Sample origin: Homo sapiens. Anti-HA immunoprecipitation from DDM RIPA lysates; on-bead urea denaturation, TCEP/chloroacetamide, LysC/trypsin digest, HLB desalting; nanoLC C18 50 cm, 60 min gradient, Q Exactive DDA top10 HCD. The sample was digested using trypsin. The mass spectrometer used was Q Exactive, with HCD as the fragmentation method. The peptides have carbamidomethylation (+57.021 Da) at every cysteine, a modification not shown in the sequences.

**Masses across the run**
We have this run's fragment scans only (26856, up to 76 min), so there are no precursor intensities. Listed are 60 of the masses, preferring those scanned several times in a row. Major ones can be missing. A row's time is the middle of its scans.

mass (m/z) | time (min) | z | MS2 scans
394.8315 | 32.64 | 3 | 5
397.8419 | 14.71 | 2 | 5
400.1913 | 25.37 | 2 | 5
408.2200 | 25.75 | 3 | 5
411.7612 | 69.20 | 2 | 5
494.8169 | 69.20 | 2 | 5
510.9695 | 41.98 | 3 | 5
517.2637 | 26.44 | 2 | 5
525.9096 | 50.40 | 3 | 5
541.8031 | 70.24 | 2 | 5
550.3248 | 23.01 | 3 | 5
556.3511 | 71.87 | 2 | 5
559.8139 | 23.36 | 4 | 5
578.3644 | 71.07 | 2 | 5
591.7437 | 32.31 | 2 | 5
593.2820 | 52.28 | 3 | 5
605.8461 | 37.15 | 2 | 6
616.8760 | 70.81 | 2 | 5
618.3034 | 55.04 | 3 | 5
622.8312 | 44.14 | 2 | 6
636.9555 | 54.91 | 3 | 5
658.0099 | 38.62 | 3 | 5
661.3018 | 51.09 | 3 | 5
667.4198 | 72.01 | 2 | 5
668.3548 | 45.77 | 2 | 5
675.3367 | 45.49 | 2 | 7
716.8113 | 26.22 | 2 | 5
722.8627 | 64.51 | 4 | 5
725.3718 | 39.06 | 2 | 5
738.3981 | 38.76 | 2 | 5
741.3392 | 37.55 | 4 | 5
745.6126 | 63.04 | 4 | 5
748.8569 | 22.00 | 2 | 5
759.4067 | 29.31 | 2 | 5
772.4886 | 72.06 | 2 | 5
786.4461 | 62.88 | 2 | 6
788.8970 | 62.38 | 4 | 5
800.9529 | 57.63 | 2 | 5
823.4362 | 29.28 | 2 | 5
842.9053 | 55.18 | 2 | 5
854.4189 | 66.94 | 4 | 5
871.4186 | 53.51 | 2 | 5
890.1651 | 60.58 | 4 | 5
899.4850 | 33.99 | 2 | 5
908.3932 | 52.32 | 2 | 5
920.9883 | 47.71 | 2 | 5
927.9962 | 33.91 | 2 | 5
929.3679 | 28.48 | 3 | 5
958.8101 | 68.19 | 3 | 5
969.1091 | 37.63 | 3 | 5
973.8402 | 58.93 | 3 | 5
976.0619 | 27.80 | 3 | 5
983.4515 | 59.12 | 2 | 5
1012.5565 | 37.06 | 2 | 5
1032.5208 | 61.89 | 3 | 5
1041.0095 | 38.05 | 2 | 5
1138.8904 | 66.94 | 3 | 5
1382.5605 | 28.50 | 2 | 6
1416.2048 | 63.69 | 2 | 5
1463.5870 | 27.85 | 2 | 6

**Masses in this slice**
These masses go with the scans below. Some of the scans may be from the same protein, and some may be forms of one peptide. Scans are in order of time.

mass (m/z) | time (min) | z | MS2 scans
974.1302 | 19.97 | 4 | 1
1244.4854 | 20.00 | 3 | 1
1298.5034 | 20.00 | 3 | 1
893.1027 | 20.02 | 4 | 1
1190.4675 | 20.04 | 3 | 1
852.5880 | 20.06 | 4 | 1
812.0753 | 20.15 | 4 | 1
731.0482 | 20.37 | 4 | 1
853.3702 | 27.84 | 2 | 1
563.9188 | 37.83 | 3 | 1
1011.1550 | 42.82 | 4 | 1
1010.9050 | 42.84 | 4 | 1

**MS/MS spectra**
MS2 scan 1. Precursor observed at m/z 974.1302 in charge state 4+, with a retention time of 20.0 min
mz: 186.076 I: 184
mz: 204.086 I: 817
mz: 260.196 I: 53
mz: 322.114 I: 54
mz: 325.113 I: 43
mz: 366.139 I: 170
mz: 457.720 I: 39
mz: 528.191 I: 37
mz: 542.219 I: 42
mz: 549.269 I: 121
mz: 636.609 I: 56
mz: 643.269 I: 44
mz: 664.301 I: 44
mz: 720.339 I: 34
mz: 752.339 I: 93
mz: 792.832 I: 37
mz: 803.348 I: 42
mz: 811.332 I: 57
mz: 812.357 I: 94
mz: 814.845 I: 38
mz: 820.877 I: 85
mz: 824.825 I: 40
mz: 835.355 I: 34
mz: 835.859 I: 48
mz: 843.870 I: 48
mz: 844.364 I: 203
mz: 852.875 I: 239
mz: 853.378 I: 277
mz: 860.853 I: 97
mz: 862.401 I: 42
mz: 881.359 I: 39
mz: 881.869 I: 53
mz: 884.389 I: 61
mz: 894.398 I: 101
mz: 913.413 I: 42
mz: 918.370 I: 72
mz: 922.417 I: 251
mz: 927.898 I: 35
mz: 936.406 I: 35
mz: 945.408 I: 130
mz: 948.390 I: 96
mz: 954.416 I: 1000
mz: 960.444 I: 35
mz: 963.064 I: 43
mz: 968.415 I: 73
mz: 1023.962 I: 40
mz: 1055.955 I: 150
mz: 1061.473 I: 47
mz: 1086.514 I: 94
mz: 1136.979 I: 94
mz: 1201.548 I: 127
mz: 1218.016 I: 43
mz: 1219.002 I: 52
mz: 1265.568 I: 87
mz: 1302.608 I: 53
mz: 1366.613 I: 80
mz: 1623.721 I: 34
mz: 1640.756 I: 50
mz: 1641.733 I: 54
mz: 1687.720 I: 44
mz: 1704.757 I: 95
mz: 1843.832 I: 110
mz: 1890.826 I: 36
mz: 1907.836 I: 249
Leading candidate: SN(+2188.74)HTGFLHM(+15.99)DCEIK
ID confidence: fairly confident, 90%
Alternative assignments: -
Peaks accounted for:
260.20 → y2 +IK
549.27 → y4 +CE
664.30 → y5 +D
811.33 → y6 +M(+15.99)
948.39 → y7 +H
1061.47 → y8 +L
1265.57 → y10 +GF
1366.61 → y11 +T
752.34 → y12²⁺ +H
884.39 → y7-CH4SO
1302.61 → y11-CH4SO
720.34 → y12-CH4SO²⁺
322.11 → b3-NH3
186.08 → HexNAc-H2O oxonium
204.09 → HexNAc oxonium
366.14 → HexHexNAc oxonium
528.19 → Hex2HexNAc oxonium
636.61 → Y1³⁺
852.88 → Y0²⁺
954.42 → Y1²⁺
1055.96 → Y2²⁺
1136.98 → Y3²⁺
1218.02 → Y4²⁺
1704.76 → Y0
1907.84 → Y1
853.38 → Y0²⁺+i

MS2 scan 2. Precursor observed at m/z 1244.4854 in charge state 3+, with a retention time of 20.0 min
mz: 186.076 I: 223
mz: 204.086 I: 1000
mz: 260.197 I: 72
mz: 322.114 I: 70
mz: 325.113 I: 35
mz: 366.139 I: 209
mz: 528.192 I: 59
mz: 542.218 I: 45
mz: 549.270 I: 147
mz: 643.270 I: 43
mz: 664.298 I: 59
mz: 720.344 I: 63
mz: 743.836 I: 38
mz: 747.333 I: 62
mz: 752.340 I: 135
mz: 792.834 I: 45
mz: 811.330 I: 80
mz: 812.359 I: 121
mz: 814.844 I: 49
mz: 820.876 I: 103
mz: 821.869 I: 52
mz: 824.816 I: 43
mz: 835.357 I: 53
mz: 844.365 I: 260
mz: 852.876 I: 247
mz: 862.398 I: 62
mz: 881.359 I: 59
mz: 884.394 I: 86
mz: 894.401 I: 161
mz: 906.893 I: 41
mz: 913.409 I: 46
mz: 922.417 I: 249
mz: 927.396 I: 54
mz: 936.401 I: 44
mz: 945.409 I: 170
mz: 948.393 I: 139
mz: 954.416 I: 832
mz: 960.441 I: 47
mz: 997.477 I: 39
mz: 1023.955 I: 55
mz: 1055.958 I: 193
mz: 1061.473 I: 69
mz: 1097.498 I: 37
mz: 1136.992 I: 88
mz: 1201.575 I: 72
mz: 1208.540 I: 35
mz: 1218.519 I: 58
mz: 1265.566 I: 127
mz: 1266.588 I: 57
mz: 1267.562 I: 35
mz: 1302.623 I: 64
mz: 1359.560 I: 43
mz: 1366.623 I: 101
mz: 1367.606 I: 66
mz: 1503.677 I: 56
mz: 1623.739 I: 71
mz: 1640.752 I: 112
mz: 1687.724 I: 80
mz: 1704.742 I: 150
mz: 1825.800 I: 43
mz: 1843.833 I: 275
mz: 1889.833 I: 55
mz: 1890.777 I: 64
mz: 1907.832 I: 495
Leading candidate: SN(+2026.69)HTGFLHM(+15.99)DCEIK
ID confidence: fairly confident, 90%
Alternative assignments: -
Peaks accounted for:
260.20 → y2 +IK
549.27 → y4 +CE
664.30 → y5 +D
811.33 → y6 +M(+15.99)
948.39 → y7 +H
1061.47 → y8 +L
1208.54 → y9 +F
1265.57 → y10 +G
1366.62 → y11 +T
1503.68 → y12 +H
752.34 → y12²⁺
747.33 → y6-CH4SO
884.39 → y7-CH4SO
997.48 → y8-CH4SO
1201.58 → y10-CH4SO
1302.62 → y11-CH4SO
720.34 → y12-CH4SO²⁺
322.11 → b3-NH3
186.08 → HexNAc-H2O oxonium
204.09 → HexNAc oxonium
366.14 → HexHexNAc oxonium
528.19 → Hex2HexNAc oxonium
852.88 → Y0²⁺
954.42 → Y1²⁺
1055.96 → Y2²⁺
1136.99 → Y3²⁺
1704.74 → Y0
1907.83 → Y1

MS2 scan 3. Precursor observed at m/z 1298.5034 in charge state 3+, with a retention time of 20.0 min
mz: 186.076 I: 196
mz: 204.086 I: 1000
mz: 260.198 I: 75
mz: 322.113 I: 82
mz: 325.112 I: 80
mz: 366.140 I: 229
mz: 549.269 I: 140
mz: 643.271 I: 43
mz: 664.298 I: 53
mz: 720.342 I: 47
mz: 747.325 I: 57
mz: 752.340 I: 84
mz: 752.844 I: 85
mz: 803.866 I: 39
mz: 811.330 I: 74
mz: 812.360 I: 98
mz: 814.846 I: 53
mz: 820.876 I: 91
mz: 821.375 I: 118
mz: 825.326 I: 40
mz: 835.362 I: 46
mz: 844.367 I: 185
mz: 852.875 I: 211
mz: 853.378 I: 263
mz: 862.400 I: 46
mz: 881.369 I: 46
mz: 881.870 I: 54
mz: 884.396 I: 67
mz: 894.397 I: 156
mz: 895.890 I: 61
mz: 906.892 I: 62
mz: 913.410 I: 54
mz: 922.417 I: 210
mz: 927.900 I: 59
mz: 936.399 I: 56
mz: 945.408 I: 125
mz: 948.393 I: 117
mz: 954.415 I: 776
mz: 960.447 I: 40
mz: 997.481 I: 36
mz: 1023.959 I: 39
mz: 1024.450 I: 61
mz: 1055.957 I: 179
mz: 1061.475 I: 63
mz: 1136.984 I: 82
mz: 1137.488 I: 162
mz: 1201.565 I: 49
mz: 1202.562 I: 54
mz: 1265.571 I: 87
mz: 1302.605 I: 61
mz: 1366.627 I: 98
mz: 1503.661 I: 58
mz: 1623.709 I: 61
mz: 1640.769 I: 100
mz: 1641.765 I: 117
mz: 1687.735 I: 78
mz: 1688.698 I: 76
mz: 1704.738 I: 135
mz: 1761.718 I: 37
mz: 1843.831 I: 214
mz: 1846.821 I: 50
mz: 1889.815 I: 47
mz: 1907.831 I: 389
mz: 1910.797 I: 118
Leading candidate: SN(+2188.74)HTGFLHM(+15.99)DCEIK
ID confidence: fairly confident, 90%
Alternative assignments: -
Peaks accounted for:
260.20 → y2 +IK
549.27 → y4 +CE
664.30 → y5 +D
811.33 → y6 +M(+15.99)
948.39 → y7 +H
1061.48 → y8 +L
1265.57 → y10 +GF
1366.63 → y11 +T
1503.66 → y12 +H
752.34 → y12²⁺
884.40 → y7-CH4SO
997.48 → y8-CH4SO
1201.57 → y10-CH4SO
720.34 → y12-CH4SO²⁺
322.11 → b3-NH3
1024.45 → b9-NH3
186.08 → HexNAc-H2O oxonium
204.09 → HexNAc oxonium
366.14 → HexHexNAc oxonium
852.88 → Y0²⁺
954.42 → Y1²⁺
1055.96 → Y2²⁺
1136.98 → Y3²⁺
1704.74 → Y0
1907.83 → Y1
752.84 → y12²⁺+i
853.38 → Y0²⁺+i
1137.49 → Y3²⁺+i
1202.56 → y10-CH4SO+i

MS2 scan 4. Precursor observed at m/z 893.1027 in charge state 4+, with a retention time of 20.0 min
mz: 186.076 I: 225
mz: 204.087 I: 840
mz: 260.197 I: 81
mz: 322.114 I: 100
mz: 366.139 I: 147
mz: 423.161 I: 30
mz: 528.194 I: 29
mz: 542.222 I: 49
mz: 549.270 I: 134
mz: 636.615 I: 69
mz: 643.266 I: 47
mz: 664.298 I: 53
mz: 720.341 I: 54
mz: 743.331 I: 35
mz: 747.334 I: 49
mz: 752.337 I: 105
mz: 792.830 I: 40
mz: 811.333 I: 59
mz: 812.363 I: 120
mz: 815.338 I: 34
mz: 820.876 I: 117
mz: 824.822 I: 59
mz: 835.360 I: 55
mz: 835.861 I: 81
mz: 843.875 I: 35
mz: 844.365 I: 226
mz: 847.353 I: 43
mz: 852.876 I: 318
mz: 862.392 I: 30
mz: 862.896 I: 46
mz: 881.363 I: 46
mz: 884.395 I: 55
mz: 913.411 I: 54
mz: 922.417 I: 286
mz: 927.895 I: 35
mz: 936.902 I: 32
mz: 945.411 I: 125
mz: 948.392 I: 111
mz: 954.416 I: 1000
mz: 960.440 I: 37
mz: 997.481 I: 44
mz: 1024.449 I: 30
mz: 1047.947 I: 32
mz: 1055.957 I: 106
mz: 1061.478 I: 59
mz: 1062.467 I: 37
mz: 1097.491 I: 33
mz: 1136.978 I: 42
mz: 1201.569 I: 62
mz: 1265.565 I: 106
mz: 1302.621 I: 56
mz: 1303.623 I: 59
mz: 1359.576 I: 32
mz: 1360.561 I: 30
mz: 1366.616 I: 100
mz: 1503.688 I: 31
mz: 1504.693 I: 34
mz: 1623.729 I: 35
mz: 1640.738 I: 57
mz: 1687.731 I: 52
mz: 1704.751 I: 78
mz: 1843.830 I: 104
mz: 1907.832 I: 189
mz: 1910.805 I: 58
Leading candidate: SN(+1864.63)HTGFLHM(+15.99)DCEIK
ID confidence: fairly confident, 90%
Alternative assignments: -
Peaks accounted for:
260.20 → y2 +IK
549.27 → y4 +CE
664.30 → y5 +D
811.33 → y6 +M(+15.99)
948.39 → y7 +H
1061.48 → y8 +L
1265.57 → y10 +GF
1366.62 → y11 +T
752.34 → y12²⁺ +H
747.33 → y6-CH4SO
884.40 → y7-CH4SO
997.48 → y8-CH4SO
1201.57 → y10-CH4SO
1302.62 → y11-CH4SO
720.34 → y12-CH4SO²⁺
743.33 → y12-H2O²⁺
322.11 → b3-NH3
423.16 → b4-NH3
186.08 → HexNAc-H2O oxonium
204.09 → HexNAc oxonium
366.14 → HexHexNAc oxonium
528.19 → Hex2HexNAc oxonium
636.62 → Y1³⁺
852.88 → Y0²⁺
954.42 → Y1²⁺
1055.96 → Y2²⁺
1136.98 → Y3²⁺
1704.75 → Y0
1907.83 → Y1
1303.62 → y11-CH4SO+i

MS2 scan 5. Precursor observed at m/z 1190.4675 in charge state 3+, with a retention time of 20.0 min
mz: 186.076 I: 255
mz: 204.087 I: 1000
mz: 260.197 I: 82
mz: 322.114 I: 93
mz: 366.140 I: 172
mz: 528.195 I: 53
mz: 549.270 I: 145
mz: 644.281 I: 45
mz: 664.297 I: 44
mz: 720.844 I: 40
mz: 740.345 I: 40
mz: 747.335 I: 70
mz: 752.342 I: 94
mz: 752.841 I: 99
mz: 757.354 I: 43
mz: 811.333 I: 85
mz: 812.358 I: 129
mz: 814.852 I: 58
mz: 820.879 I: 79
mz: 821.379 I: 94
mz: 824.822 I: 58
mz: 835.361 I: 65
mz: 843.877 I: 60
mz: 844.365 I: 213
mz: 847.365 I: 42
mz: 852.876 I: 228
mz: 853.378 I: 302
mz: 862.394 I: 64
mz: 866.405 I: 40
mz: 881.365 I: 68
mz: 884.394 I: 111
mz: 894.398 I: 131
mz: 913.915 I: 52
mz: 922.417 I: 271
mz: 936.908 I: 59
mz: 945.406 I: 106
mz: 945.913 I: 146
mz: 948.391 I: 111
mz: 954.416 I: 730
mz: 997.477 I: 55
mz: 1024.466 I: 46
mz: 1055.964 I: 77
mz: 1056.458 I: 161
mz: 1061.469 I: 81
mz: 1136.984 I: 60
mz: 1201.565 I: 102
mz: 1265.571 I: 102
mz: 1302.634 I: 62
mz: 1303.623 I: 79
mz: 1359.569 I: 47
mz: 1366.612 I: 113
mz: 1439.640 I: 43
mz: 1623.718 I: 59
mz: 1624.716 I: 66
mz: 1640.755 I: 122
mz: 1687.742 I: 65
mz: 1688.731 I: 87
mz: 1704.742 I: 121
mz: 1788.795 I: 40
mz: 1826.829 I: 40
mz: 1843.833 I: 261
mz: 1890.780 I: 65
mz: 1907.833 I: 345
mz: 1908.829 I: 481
Leading candidate: SN(+1864.63)HTGFLHM(+15.99)DCEIK
ID confidence: fairly confident, 90%
Alternative assignments: -
Peaks accounted for:
260.20 → y2 +IK
549.27 → y4 +CE
664.30 → y5 +D
811.33 → y6 +M(+15.99)
948.39 → y7 +H
1061.47 → y8 +L
1265.57 → y10 +GF
1366.61 → y11 +T
752.34 → y12²⁺ +H
644.28 → b6
747.34 → y6-CH4SO
884.39 → y7-CH4SO
997.48 → y8-CH4SO
1201.57 → y10-CH4SO
322.11 → b3-NH3
186.08 → HexNAc-H2O oxonium
204.09 → HexNAc oxonium
366.14 → HexHexNAc oxonium
528.20 → Hex2HexNAc oxonium
852.88 → Y0²⁺
954.42 → Y1²⁺
1055.96 → Y2²⁺
1136.98 → Y3²⁺
1704.74 → Y0
1907.83 → Y1
752.84 → y12²⁺+i
853.38 → Y0²⁺+i
1056.46 → Y2²⁺+i
1908.83 → Y1+i

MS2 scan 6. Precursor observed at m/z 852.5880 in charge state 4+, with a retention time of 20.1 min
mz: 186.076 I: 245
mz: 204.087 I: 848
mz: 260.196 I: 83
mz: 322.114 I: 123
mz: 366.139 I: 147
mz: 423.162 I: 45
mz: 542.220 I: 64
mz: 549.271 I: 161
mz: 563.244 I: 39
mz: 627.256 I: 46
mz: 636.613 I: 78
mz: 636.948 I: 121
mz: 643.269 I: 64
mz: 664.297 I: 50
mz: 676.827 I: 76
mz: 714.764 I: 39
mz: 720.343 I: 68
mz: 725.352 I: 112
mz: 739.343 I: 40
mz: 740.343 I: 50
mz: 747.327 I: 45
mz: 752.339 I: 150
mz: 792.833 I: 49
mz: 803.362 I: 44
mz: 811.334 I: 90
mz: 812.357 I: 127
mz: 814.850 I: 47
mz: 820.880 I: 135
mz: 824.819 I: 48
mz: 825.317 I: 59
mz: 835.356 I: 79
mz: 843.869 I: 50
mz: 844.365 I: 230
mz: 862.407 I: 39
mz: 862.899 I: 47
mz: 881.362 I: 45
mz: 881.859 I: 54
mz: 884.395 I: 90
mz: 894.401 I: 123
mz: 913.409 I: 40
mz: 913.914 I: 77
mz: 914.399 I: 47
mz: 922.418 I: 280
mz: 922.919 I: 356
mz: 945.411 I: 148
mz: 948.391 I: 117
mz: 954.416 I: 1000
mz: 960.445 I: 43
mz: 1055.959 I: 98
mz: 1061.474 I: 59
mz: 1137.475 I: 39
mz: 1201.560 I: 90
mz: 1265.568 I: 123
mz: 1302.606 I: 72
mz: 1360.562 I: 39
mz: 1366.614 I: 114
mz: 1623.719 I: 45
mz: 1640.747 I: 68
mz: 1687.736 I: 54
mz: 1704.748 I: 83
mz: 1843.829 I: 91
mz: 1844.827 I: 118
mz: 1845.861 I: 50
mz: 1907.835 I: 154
Leading candidate: SN(+1702.58)HTGFLHM(+15.99)DCEIK
ID confidence: fairly confident, 90%
Alternative assignments: -
Peaks accounted for:
260.20 → y2 +IK
549.27 → y4 +CE
664.30 → y5 +D
811.33 → y6 +M(+15.99)
948.39 → y7 +H
1061.47 → y8 +L
1265.57 → y10 +GF
1366.61 → y11 +T
752.34 → y12²⁺ +H
884.40 → y7-CH4SO
1201.56 → y10-CH4SO
1302.61 → y11-CH4SO
720.34 → y12-CH4SO²⁺
322.11 → b3-NH3
423.16 → b4-NH3
627.26 → b6-NH3
740.34 → b7-NH3
714.76 → b12-NH3²⁺
186.08 → HexNAc-H2O oxonium
204.09 → HexNAc oxonium
366.14 → HexHexNAc oxonium
636.61 → Y1³⁺
954.42 → Y1²⁺
1055.96 → Y2²⁺
1704.75 → Y0
1907.84 → Y1
636.95 → Y1³⁺+i

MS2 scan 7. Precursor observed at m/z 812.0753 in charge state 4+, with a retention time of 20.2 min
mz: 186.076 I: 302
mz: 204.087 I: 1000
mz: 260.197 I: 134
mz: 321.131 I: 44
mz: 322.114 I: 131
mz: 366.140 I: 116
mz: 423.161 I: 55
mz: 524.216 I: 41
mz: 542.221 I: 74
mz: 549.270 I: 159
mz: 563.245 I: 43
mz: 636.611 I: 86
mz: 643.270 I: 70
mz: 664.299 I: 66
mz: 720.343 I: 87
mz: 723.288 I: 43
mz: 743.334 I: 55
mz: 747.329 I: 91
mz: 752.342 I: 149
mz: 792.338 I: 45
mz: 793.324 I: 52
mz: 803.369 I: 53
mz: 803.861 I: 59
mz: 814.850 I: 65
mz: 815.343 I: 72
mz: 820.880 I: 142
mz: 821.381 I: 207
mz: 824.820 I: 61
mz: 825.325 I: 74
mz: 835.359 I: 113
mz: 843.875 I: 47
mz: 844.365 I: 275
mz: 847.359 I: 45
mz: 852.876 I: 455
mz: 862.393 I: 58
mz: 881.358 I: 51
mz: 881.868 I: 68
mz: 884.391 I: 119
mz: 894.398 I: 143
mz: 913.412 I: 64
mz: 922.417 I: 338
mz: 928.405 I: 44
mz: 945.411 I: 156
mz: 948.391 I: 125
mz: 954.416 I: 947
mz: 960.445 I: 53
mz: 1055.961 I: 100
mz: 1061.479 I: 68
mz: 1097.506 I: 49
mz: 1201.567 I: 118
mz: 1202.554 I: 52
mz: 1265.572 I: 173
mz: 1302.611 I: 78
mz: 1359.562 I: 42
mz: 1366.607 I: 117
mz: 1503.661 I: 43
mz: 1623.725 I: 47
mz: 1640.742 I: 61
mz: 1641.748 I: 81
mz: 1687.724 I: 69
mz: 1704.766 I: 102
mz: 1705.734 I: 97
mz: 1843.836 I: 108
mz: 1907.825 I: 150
Leading candidate: SN(+1540.53)HTGFLHM(+15.99)DCEIK
ID confidence: fairly confident, 90%
Alternative assignments: -
Peaks accounted for:
260.20 → y2 +IK
549.27 → y4 +CE
664.30 → y5 +D
948.39 → y7 +HM(+15.99)
1061.48 → y8 +L
1265.57 → y10 +GF
1366.61 → y11 +T
1503.66 → y12 +H
752.34 → y12²⁺
723.29 → b12²⁺
793.32 → y6-H2O
884.39 → y7-CH4SO
1201.57 → y10-CH4SO
1302.61 → y11-CH4SO
720.34 → y12-CH4SO²⁺
743.33 → y12-H2O²⁺
321.13 → b3-H2O
322.11 → b3-NH3
423.16 → b4-NH3
186.08 → HexNAc-H2O oxonium
204.09 → HexNAc oxonium
366.14 → HexHexNAc oxonium
636.61 → Y1³⁺
852.88 → Y0²⁺
954.42 → Y1²⁺
1055.96 → Y2²⁺
1704.77 → Y0
1907.83 → Y1

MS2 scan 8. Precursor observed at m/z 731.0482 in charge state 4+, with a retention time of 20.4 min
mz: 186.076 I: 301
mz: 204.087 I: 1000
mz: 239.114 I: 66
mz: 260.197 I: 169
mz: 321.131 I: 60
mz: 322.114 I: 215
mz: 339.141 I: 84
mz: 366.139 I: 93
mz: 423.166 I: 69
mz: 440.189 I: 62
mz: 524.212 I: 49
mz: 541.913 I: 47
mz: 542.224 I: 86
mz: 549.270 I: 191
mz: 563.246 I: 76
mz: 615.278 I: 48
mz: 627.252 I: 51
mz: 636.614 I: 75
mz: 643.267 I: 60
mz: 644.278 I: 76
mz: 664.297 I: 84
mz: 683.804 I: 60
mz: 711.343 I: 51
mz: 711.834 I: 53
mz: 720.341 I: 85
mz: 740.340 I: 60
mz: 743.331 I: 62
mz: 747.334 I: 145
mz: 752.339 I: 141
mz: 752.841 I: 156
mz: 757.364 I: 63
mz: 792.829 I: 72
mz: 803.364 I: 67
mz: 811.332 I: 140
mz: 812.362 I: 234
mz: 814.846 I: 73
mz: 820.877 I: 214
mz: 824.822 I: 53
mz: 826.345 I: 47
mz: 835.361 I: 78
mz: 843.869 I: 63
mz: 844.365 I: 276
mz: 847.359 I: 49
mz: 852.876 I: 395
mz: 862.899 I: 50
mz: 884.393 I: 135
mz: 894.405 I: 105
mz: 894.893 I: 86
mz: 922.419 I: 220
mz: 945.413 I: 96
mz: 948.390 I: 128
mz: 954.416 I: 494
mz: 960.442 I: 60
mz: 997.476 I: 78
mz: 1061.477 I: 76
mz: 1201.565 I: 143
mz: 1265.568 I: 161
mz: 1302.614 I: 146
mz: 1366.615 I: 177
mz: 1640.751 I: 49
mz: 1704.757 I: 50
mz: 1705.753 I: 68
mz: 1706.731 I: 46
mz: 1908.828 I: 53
Leading candidate: SN(+1216.42)HTGFLHM(+15.99)DCEIK
ID confidence: fairly confident, 90%
Alternative assignments: -
Peaks accounted for:
260.20 → y2 +IK
549.27 → y4 +CE
664.30 → y5 +D
811.33 → y6 +M(+15.99)
948.39 → y7 +H
1061.48 → y8 +L
1265.57 → y10 +GF
1366.62 → y11 +T
683.80 → y11²⁺
752.34 → y12²⁺ +H
339.14 → b3 +SNH
440.19 → b4 +T
644.28 → b6 +GF
757.36 → b7 +L
747.33 → y6-CH4SO
884.39 → y7-CH4SO
997.48 → y8-CH4SO
1201.57 → y10-CH4SO
1302.61 → y11-CH4SO
720.34 → y12-CH4SO²⁺
743.33 → y12-H2O²⁺
321.13 → b3-H2O
322.11 → b3-NH3
423.17 → b4-NH3
627.25 → b6-NH3
740.34 → b7-NH3
186.08 → HexNAc-H2O oxonium
204.09 → HexNAc oxonium
366.14 → HexHexNAc oxonium
636.61 → Y1³⁺
852.88 → Y0²⁺
954.42 → Y1²⁺
1704.76 → Y0
239.11 → int HT
752.84 → y12²⁺+i
1705.75 → Y0+i

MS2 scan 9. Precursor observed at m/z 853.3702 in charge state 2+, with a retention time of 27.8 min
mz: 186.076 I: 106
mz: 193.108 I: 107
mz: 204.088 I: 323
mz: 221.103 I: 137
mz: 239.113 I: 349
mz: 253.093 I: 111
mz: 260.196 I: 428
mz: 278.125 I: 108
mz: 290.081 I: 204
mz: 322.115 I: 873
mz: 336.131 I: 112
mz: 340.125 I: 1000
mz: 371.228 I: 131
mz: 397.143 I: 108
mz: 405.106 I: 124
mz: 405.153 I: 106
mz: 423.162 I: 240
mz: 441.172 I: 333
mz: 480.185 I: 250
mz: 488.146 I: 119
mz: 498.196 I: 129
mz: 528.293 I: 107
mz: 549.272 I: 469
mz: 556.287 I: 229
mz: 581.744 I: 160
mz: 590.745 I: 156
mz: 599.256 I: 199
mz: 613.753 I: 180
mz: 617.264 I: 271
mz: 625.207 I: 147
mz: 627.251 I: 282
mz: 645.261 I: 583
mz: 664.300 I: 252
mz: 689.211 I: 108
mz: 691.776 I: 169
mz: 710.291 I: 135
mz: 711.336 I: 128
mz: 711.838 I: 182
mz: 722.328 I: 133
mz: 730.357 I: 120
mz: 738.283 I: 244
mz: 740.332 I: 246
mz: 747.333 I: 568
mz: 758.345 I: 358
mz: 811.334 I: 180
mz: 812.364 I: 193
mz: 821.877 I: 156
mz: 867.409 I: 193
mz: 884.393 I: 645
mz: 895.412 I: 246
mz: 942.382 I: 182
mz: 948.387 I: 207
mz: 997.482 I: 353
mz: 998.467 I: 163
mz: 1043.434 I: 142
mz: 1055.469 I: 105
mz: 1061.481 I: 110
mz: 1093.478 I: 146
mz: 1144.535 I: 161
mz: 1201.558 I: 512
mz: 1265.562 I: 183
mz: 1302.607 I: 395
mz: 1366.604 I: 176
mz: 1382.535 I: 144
Leading candidate: SN(+0.98)HTGFLHM(+15.99)DCEIK
ID confidence: confident, 98%
Alternative assignments: -
Peaks accounted for:
260.20 → y2 +IK
549.27 → y4 +CE
664.30 → y5 +D
811.33 → y6 +M(+15.99)
948.39 → y7 +H
1061.48 → y8 +L
1265.56 → y10 +GF
1366.60 → y11 +T
340.13 → b3 +SN(+0.98)H
441.17 → b4 +T
498.20 → b5 +G
645.26 → b6 +F
758.35 → b7 +L
895.41 → b8 +H
371.23 → y3-H2O
747.33 → y6-CH4SO
884.39 → y7-CH4SO
997.48 → y8-CH4SO
1201.56 → y10-CH4SO
1302.61 → y11-CH4SO
322.12 → b3-H2O
423.16 → b4-H2O
480.19 → b5-H2O
627.25 → b6-H2O
740.33 → b7-H2O
1382.54 → b12-CH4SO
617.26 → a6
867.41 → a8
221.10 → int HT-H2O
239.11 → int HT
253.09 → int N(+0.98)H
290.08 → int CE
405.11 → int DCE

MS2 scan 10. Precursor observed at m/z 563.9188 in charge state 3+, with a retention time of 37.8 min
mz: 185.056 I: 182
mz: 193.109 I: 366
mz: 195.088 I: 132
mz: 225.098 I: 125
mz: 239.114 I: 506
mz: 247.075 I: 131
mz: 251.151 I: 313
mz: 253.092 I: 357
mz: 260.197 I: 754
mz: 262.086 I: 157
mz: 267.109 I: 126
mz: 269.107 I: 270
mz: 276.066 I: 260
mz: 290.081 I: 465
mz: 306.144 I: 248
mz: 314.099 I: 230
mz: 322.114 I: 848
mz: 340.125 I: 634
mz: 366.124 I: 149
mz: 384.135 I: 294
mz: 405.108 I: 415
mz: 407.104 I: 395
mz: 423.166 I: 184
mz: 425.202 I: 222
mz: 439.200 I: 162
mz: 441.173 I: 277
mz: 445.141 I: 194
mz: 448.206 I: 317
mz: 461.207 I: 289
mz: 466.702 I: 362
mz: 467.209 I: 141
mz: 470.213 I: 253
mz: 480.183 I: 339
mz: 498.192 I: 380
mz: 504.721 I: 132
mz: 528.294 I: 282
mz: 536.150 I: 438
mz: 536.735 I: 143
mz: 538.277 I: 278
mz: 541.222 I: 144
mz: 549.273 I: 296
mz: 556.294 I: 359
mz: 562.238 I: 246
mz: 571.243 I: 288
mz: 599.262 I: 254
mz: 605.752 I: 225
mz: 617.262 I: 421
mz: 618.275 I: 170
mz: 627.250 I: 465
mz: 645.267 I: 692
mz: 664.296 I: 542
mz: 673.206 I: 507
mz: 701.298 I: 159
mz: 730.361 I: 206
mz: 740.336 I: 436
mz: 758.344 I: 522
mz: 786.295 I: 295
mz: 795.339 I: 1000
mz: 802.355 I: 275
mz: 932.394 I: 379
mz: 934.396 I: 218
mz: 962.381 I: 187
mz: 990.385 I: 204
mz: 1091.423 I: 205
Compared with scan 9, the neutral mass is about 15.99 Da lighter. Shared peaks include scan 9's b3, b4, b5, b6, b7, y2, y4 and y5. Shifted by that mass: scan 9's y6 to 795.34, y7 to 932.39.
Leading candidate: SN(+0.98)HTGFLHMDCEIK
ID confidence: fairly confident, 95%
Alternative assignments: -
Peaks accounted for:
260.20 → y2 +IK
549.27 → y4 +CE
664.30 → y5 +D
795.34 → y6 +M
932.39 → y7 +H
466.70 → y7²⁺
340.13 → b3 +SN(+0.98)H
441.17 → b4 +T
498.19 → b5 +G
645.27 → b6 +F
758.34 → b7 +L
448.21 → b8²⁺ +H
571.24 → b10²⁺ +MD
185.06 → b2-H2O
322.11 → b3-H2O
423.17 → b4-H2O
480.18 → b5-H2O
627.25 → b6-H2O
740.34 → b7-H2O
439.20 → b8-H2O²⁺
504.72 → b9-H2O²⁺
562.24 → b10-H2O²⁺
225.10 → int N(+0.98)H-CO
239.11 → int HT
247.08 → int MD
251.15 → int LH
253.09 → int N(+0.98)H
262.09 → int CE-CO
269.11 → int HM
276.07 → int DC
290.08 → int CE
306.14 → int TGF
384.14 → int HMD
405.11 → int DCE
407.10 → int MDC
536.15 → int MDCE

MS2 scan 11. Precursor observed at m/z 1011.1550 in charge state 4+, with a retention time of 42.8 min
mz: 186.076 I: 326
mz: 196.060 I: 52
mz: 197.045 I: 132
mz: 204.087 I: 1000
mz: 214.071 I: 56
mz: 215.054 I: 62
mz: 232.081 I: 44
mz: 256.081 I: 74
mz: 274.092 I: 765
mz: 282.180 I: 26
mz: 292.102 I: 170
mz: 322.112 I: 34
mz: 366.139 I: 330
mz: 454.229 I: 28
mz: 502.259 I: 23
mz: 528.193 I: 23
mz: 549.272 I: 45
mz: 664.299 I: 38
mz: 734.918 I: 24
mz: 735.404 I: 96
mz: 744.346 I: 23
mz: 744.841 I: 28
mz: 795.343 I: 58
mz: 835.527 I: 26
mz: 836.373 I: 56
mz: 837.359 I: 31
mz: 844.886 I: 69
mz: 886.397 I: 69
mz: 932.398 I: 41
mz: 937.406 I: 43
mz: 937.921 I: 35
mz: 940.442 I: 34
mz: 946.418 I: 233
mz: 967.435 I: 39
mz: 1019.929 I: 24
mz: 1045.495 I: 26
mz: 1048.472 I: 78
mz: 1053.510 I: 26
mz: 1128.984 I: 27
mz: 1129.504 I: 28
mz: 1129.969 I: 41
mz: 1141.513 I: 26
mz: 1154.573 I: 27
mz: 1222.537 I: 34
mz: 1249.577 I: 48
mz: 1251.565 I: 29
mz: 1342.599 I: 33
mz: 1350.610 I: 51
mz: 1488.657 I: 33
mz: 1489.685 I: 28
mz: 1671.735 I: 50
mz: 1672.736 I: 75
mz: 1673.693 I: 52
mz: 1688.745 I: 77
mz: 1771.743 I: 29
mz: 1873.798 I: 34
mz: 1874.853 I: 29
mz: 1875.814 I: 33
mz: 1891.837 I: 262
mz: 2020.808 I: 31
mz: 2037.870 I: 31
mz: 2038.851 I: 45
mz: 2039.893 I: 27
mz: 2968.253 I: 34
Leading candidate: SN(+2350.83)HTGFLHMDCEIK picked at isotope +2
ID confidence: fairly confident, 90%
Alternative assignments: -
Peaks accounted for:
549.27 → y4
664.30 → y5 +D
795.34 → y6 +M
932.40 → y7 +H
1045.50 → y8 +L
1249.58 → y10 +GF
1350.61 → y11 +T
744.35 → y12²⁺ +H
322.11 → b3-NH3
186.08 → HexNAc-H2O oxonium
204.09 → HexNAc oxonium
274.09 → NeuAc-H2O oxonium
292.10 → NeuAc oxonium
366.14 → HexHexNAc oxonium
528.19 → Hex2HexNAc oxonium
844.89 → Y0²⁺
946.42 → Y1²⁺
1128.98 → Y3²⁺
1688.75 → Y0
1891.84 → Y1
2037.87 → Y1+Fuc
744.84 → y12²⁺+i

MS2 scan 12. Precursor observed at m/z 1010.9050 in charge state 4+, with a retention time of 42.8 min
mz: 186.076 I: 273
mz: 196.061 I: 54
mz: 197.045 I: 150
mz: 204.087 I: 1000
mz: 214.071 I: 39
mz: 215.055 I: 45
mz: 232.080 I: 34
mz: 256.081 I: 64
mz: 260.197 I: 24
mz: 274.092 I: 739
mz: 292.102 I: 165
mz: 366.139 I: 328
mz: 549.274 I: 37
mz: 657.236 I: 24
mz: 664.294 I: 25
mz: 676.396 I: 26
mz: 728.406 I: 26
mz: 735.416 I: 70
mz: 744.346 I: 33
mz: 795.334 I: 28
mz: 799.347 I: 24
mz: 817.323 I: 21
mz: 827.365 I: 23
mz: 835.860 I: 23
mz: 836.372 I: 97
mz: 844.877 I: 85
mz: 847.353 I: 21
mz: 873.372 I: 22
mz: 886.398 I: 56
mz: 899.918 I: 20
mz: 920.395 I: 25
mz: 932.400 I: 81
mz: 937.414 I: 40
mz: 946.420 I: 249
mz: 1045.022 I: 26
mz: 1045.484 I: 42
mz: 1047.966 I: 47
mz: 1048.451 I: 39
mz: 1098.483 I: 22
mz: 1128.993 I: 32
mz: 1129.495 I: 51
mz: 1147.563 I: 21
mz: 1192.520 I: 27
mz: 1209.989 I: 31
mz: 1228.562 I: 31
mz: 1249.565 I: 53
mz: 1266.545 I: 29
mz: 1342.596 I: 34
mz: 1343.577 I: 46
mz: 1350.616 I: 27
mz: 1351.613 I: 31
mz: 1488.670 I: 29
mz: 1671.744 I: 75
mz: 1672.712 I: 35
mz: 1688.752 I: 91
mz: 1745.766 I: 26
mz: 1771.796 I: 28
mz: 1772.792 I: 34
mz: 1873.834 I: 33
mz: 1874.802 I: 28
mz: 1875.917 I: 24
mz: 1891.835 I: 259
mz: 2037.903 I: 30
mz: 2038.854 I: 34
Leading candidate: SN(+2350.83)HTGFLHMDCEIK picked at isotope +1
ID confidence: fairly confident, 90%
Alternative assignments: -
Peaks accounted for:
260.20 → y2 +IK
549.27 → y4 +CE
664.29 → y5 +D
795.33 → y6 +M
932.40 → y7 +H
1045.48 → y8 +L
1249.57 → y10 +GF
1350.62 → y11 +T
744.35 → y12²⁺ +H
186.08 → HexNAc-H2O oxonium
204.09 → HexNAc oxonium
274.09 → NeuAc-H2O oxonium
292.10 → NeuAc oxonium
366.14 → HexHexNAc oxonium
657.24 → HexHexNAcNeuAc oxonium
844.88 → Y0²⁺
946.42 → Y1²⁺
1047.97 → Y2²⁺
1128.99 → Y3²⁺
1209.99 → Y4²⁺
1688.75 → Y0
1891.84 → Y1
2037.90 → Y1+Fuc
1129.50 → Y3²⁺+i
1351.61 → y11+i

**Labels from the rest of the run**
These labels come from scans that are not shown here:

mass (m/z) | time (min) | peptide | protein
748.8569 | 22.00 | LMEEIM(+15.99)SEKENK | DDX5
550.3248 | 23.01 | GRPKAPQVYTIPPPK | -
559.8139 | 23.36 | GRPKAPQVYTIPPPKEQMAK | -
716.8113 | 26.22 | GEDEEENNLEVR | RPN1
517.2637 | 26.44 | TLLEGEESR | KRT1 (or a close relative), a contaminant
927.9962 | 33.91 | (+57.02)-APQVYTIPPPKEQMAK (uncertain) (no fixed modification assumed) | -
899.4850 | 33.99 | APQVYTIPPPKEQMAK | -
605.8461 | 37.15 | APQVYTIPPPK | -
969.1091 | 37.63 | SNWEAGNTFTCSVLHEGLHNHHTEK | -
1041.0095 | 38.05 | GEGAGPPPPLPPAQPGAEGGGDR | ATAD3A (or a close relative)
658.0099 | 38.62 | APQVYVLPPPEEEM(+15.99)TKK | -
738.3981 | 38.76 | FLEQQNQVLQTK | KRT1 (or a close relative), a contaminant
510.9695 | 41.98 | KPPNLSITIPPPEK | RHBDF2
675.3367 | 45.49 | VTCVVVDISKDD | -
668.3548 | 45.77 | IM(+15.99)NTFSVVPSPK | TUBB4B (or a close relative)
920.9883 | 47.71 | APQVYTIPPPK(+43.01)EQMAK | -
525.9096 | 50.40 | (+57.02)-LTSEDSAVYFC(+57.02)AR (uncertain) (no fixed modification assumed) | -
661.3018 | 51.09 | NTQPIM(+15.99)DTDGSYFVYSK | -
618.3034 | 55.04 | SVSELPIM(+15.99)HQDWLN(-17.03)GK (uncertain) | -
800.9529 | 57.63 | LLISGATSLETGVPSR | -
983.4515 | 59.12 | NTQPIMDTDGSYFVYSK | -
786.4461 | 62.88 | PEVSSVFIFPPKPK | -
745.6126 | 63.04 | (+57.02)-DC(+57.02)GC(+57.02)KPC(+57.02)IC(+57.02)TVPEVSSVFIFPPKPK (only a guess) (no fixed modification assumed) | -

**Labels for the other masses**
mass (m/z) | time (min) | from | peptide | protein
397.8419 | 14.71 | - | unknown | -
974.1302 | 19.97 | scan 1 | SN(+2188.74)HTGFLHM(+15.99)DCEIK | RHBDF2
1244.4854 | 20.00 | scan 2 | SN(+2026.69)HTGFLHM(+15.99)DCEIK | RHBDF2
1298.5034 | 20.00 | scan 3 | SN(+2188.74)HTGFLHM(+15.99)DCEIK | RHBDF2
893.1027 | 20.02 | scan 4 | SN(+1864.63)HTGFLHM(+15.99)DCEIK | RHBDF2
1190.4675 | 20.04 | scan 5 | SN(+1864.63)HTGFLHM(+15.99)DCEIK | RHBDF2
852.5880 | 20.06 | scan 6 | SN(+1702.58)HTGFLHM(+15.99)DCEIK | RHBDF2
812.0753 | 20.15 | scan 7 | SN(+1540.53)HTGFLHM(+15.99)DCEIK | RHBDF2
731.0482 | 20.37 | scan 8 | SN(+1216.42)HTGFLHM(+15.99)DCEIK | RHBDF2
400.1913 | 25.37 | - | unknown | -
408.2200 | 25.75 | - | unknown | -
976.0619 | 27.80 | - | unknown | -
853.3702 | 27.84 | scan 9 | SN(+0.98)HTGFLHM(+15.99)DCEIK | RHBDF2
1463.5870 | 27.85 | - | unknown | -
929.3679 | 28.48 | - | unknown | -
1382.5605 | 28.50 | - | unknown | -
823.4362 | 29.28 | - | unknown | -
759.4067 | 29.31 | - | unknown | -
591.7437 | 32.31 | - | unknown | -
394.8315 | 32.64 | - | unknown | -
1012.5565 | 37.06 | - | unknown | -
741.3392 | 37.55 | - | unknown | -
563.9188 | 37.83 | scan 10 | SN(+0.98)HTGFLHMDCEIK | RHBDF2
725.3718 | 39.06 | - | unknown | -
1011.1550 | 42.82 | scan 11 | SN(+2350.83)HTGFLHMDCEIK picked at isotope +2 | RHBDF2
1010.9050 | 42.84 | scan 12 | SN(+2350.83)HTGFLHMDCEIK picked at isotope +1 | RHBDF2
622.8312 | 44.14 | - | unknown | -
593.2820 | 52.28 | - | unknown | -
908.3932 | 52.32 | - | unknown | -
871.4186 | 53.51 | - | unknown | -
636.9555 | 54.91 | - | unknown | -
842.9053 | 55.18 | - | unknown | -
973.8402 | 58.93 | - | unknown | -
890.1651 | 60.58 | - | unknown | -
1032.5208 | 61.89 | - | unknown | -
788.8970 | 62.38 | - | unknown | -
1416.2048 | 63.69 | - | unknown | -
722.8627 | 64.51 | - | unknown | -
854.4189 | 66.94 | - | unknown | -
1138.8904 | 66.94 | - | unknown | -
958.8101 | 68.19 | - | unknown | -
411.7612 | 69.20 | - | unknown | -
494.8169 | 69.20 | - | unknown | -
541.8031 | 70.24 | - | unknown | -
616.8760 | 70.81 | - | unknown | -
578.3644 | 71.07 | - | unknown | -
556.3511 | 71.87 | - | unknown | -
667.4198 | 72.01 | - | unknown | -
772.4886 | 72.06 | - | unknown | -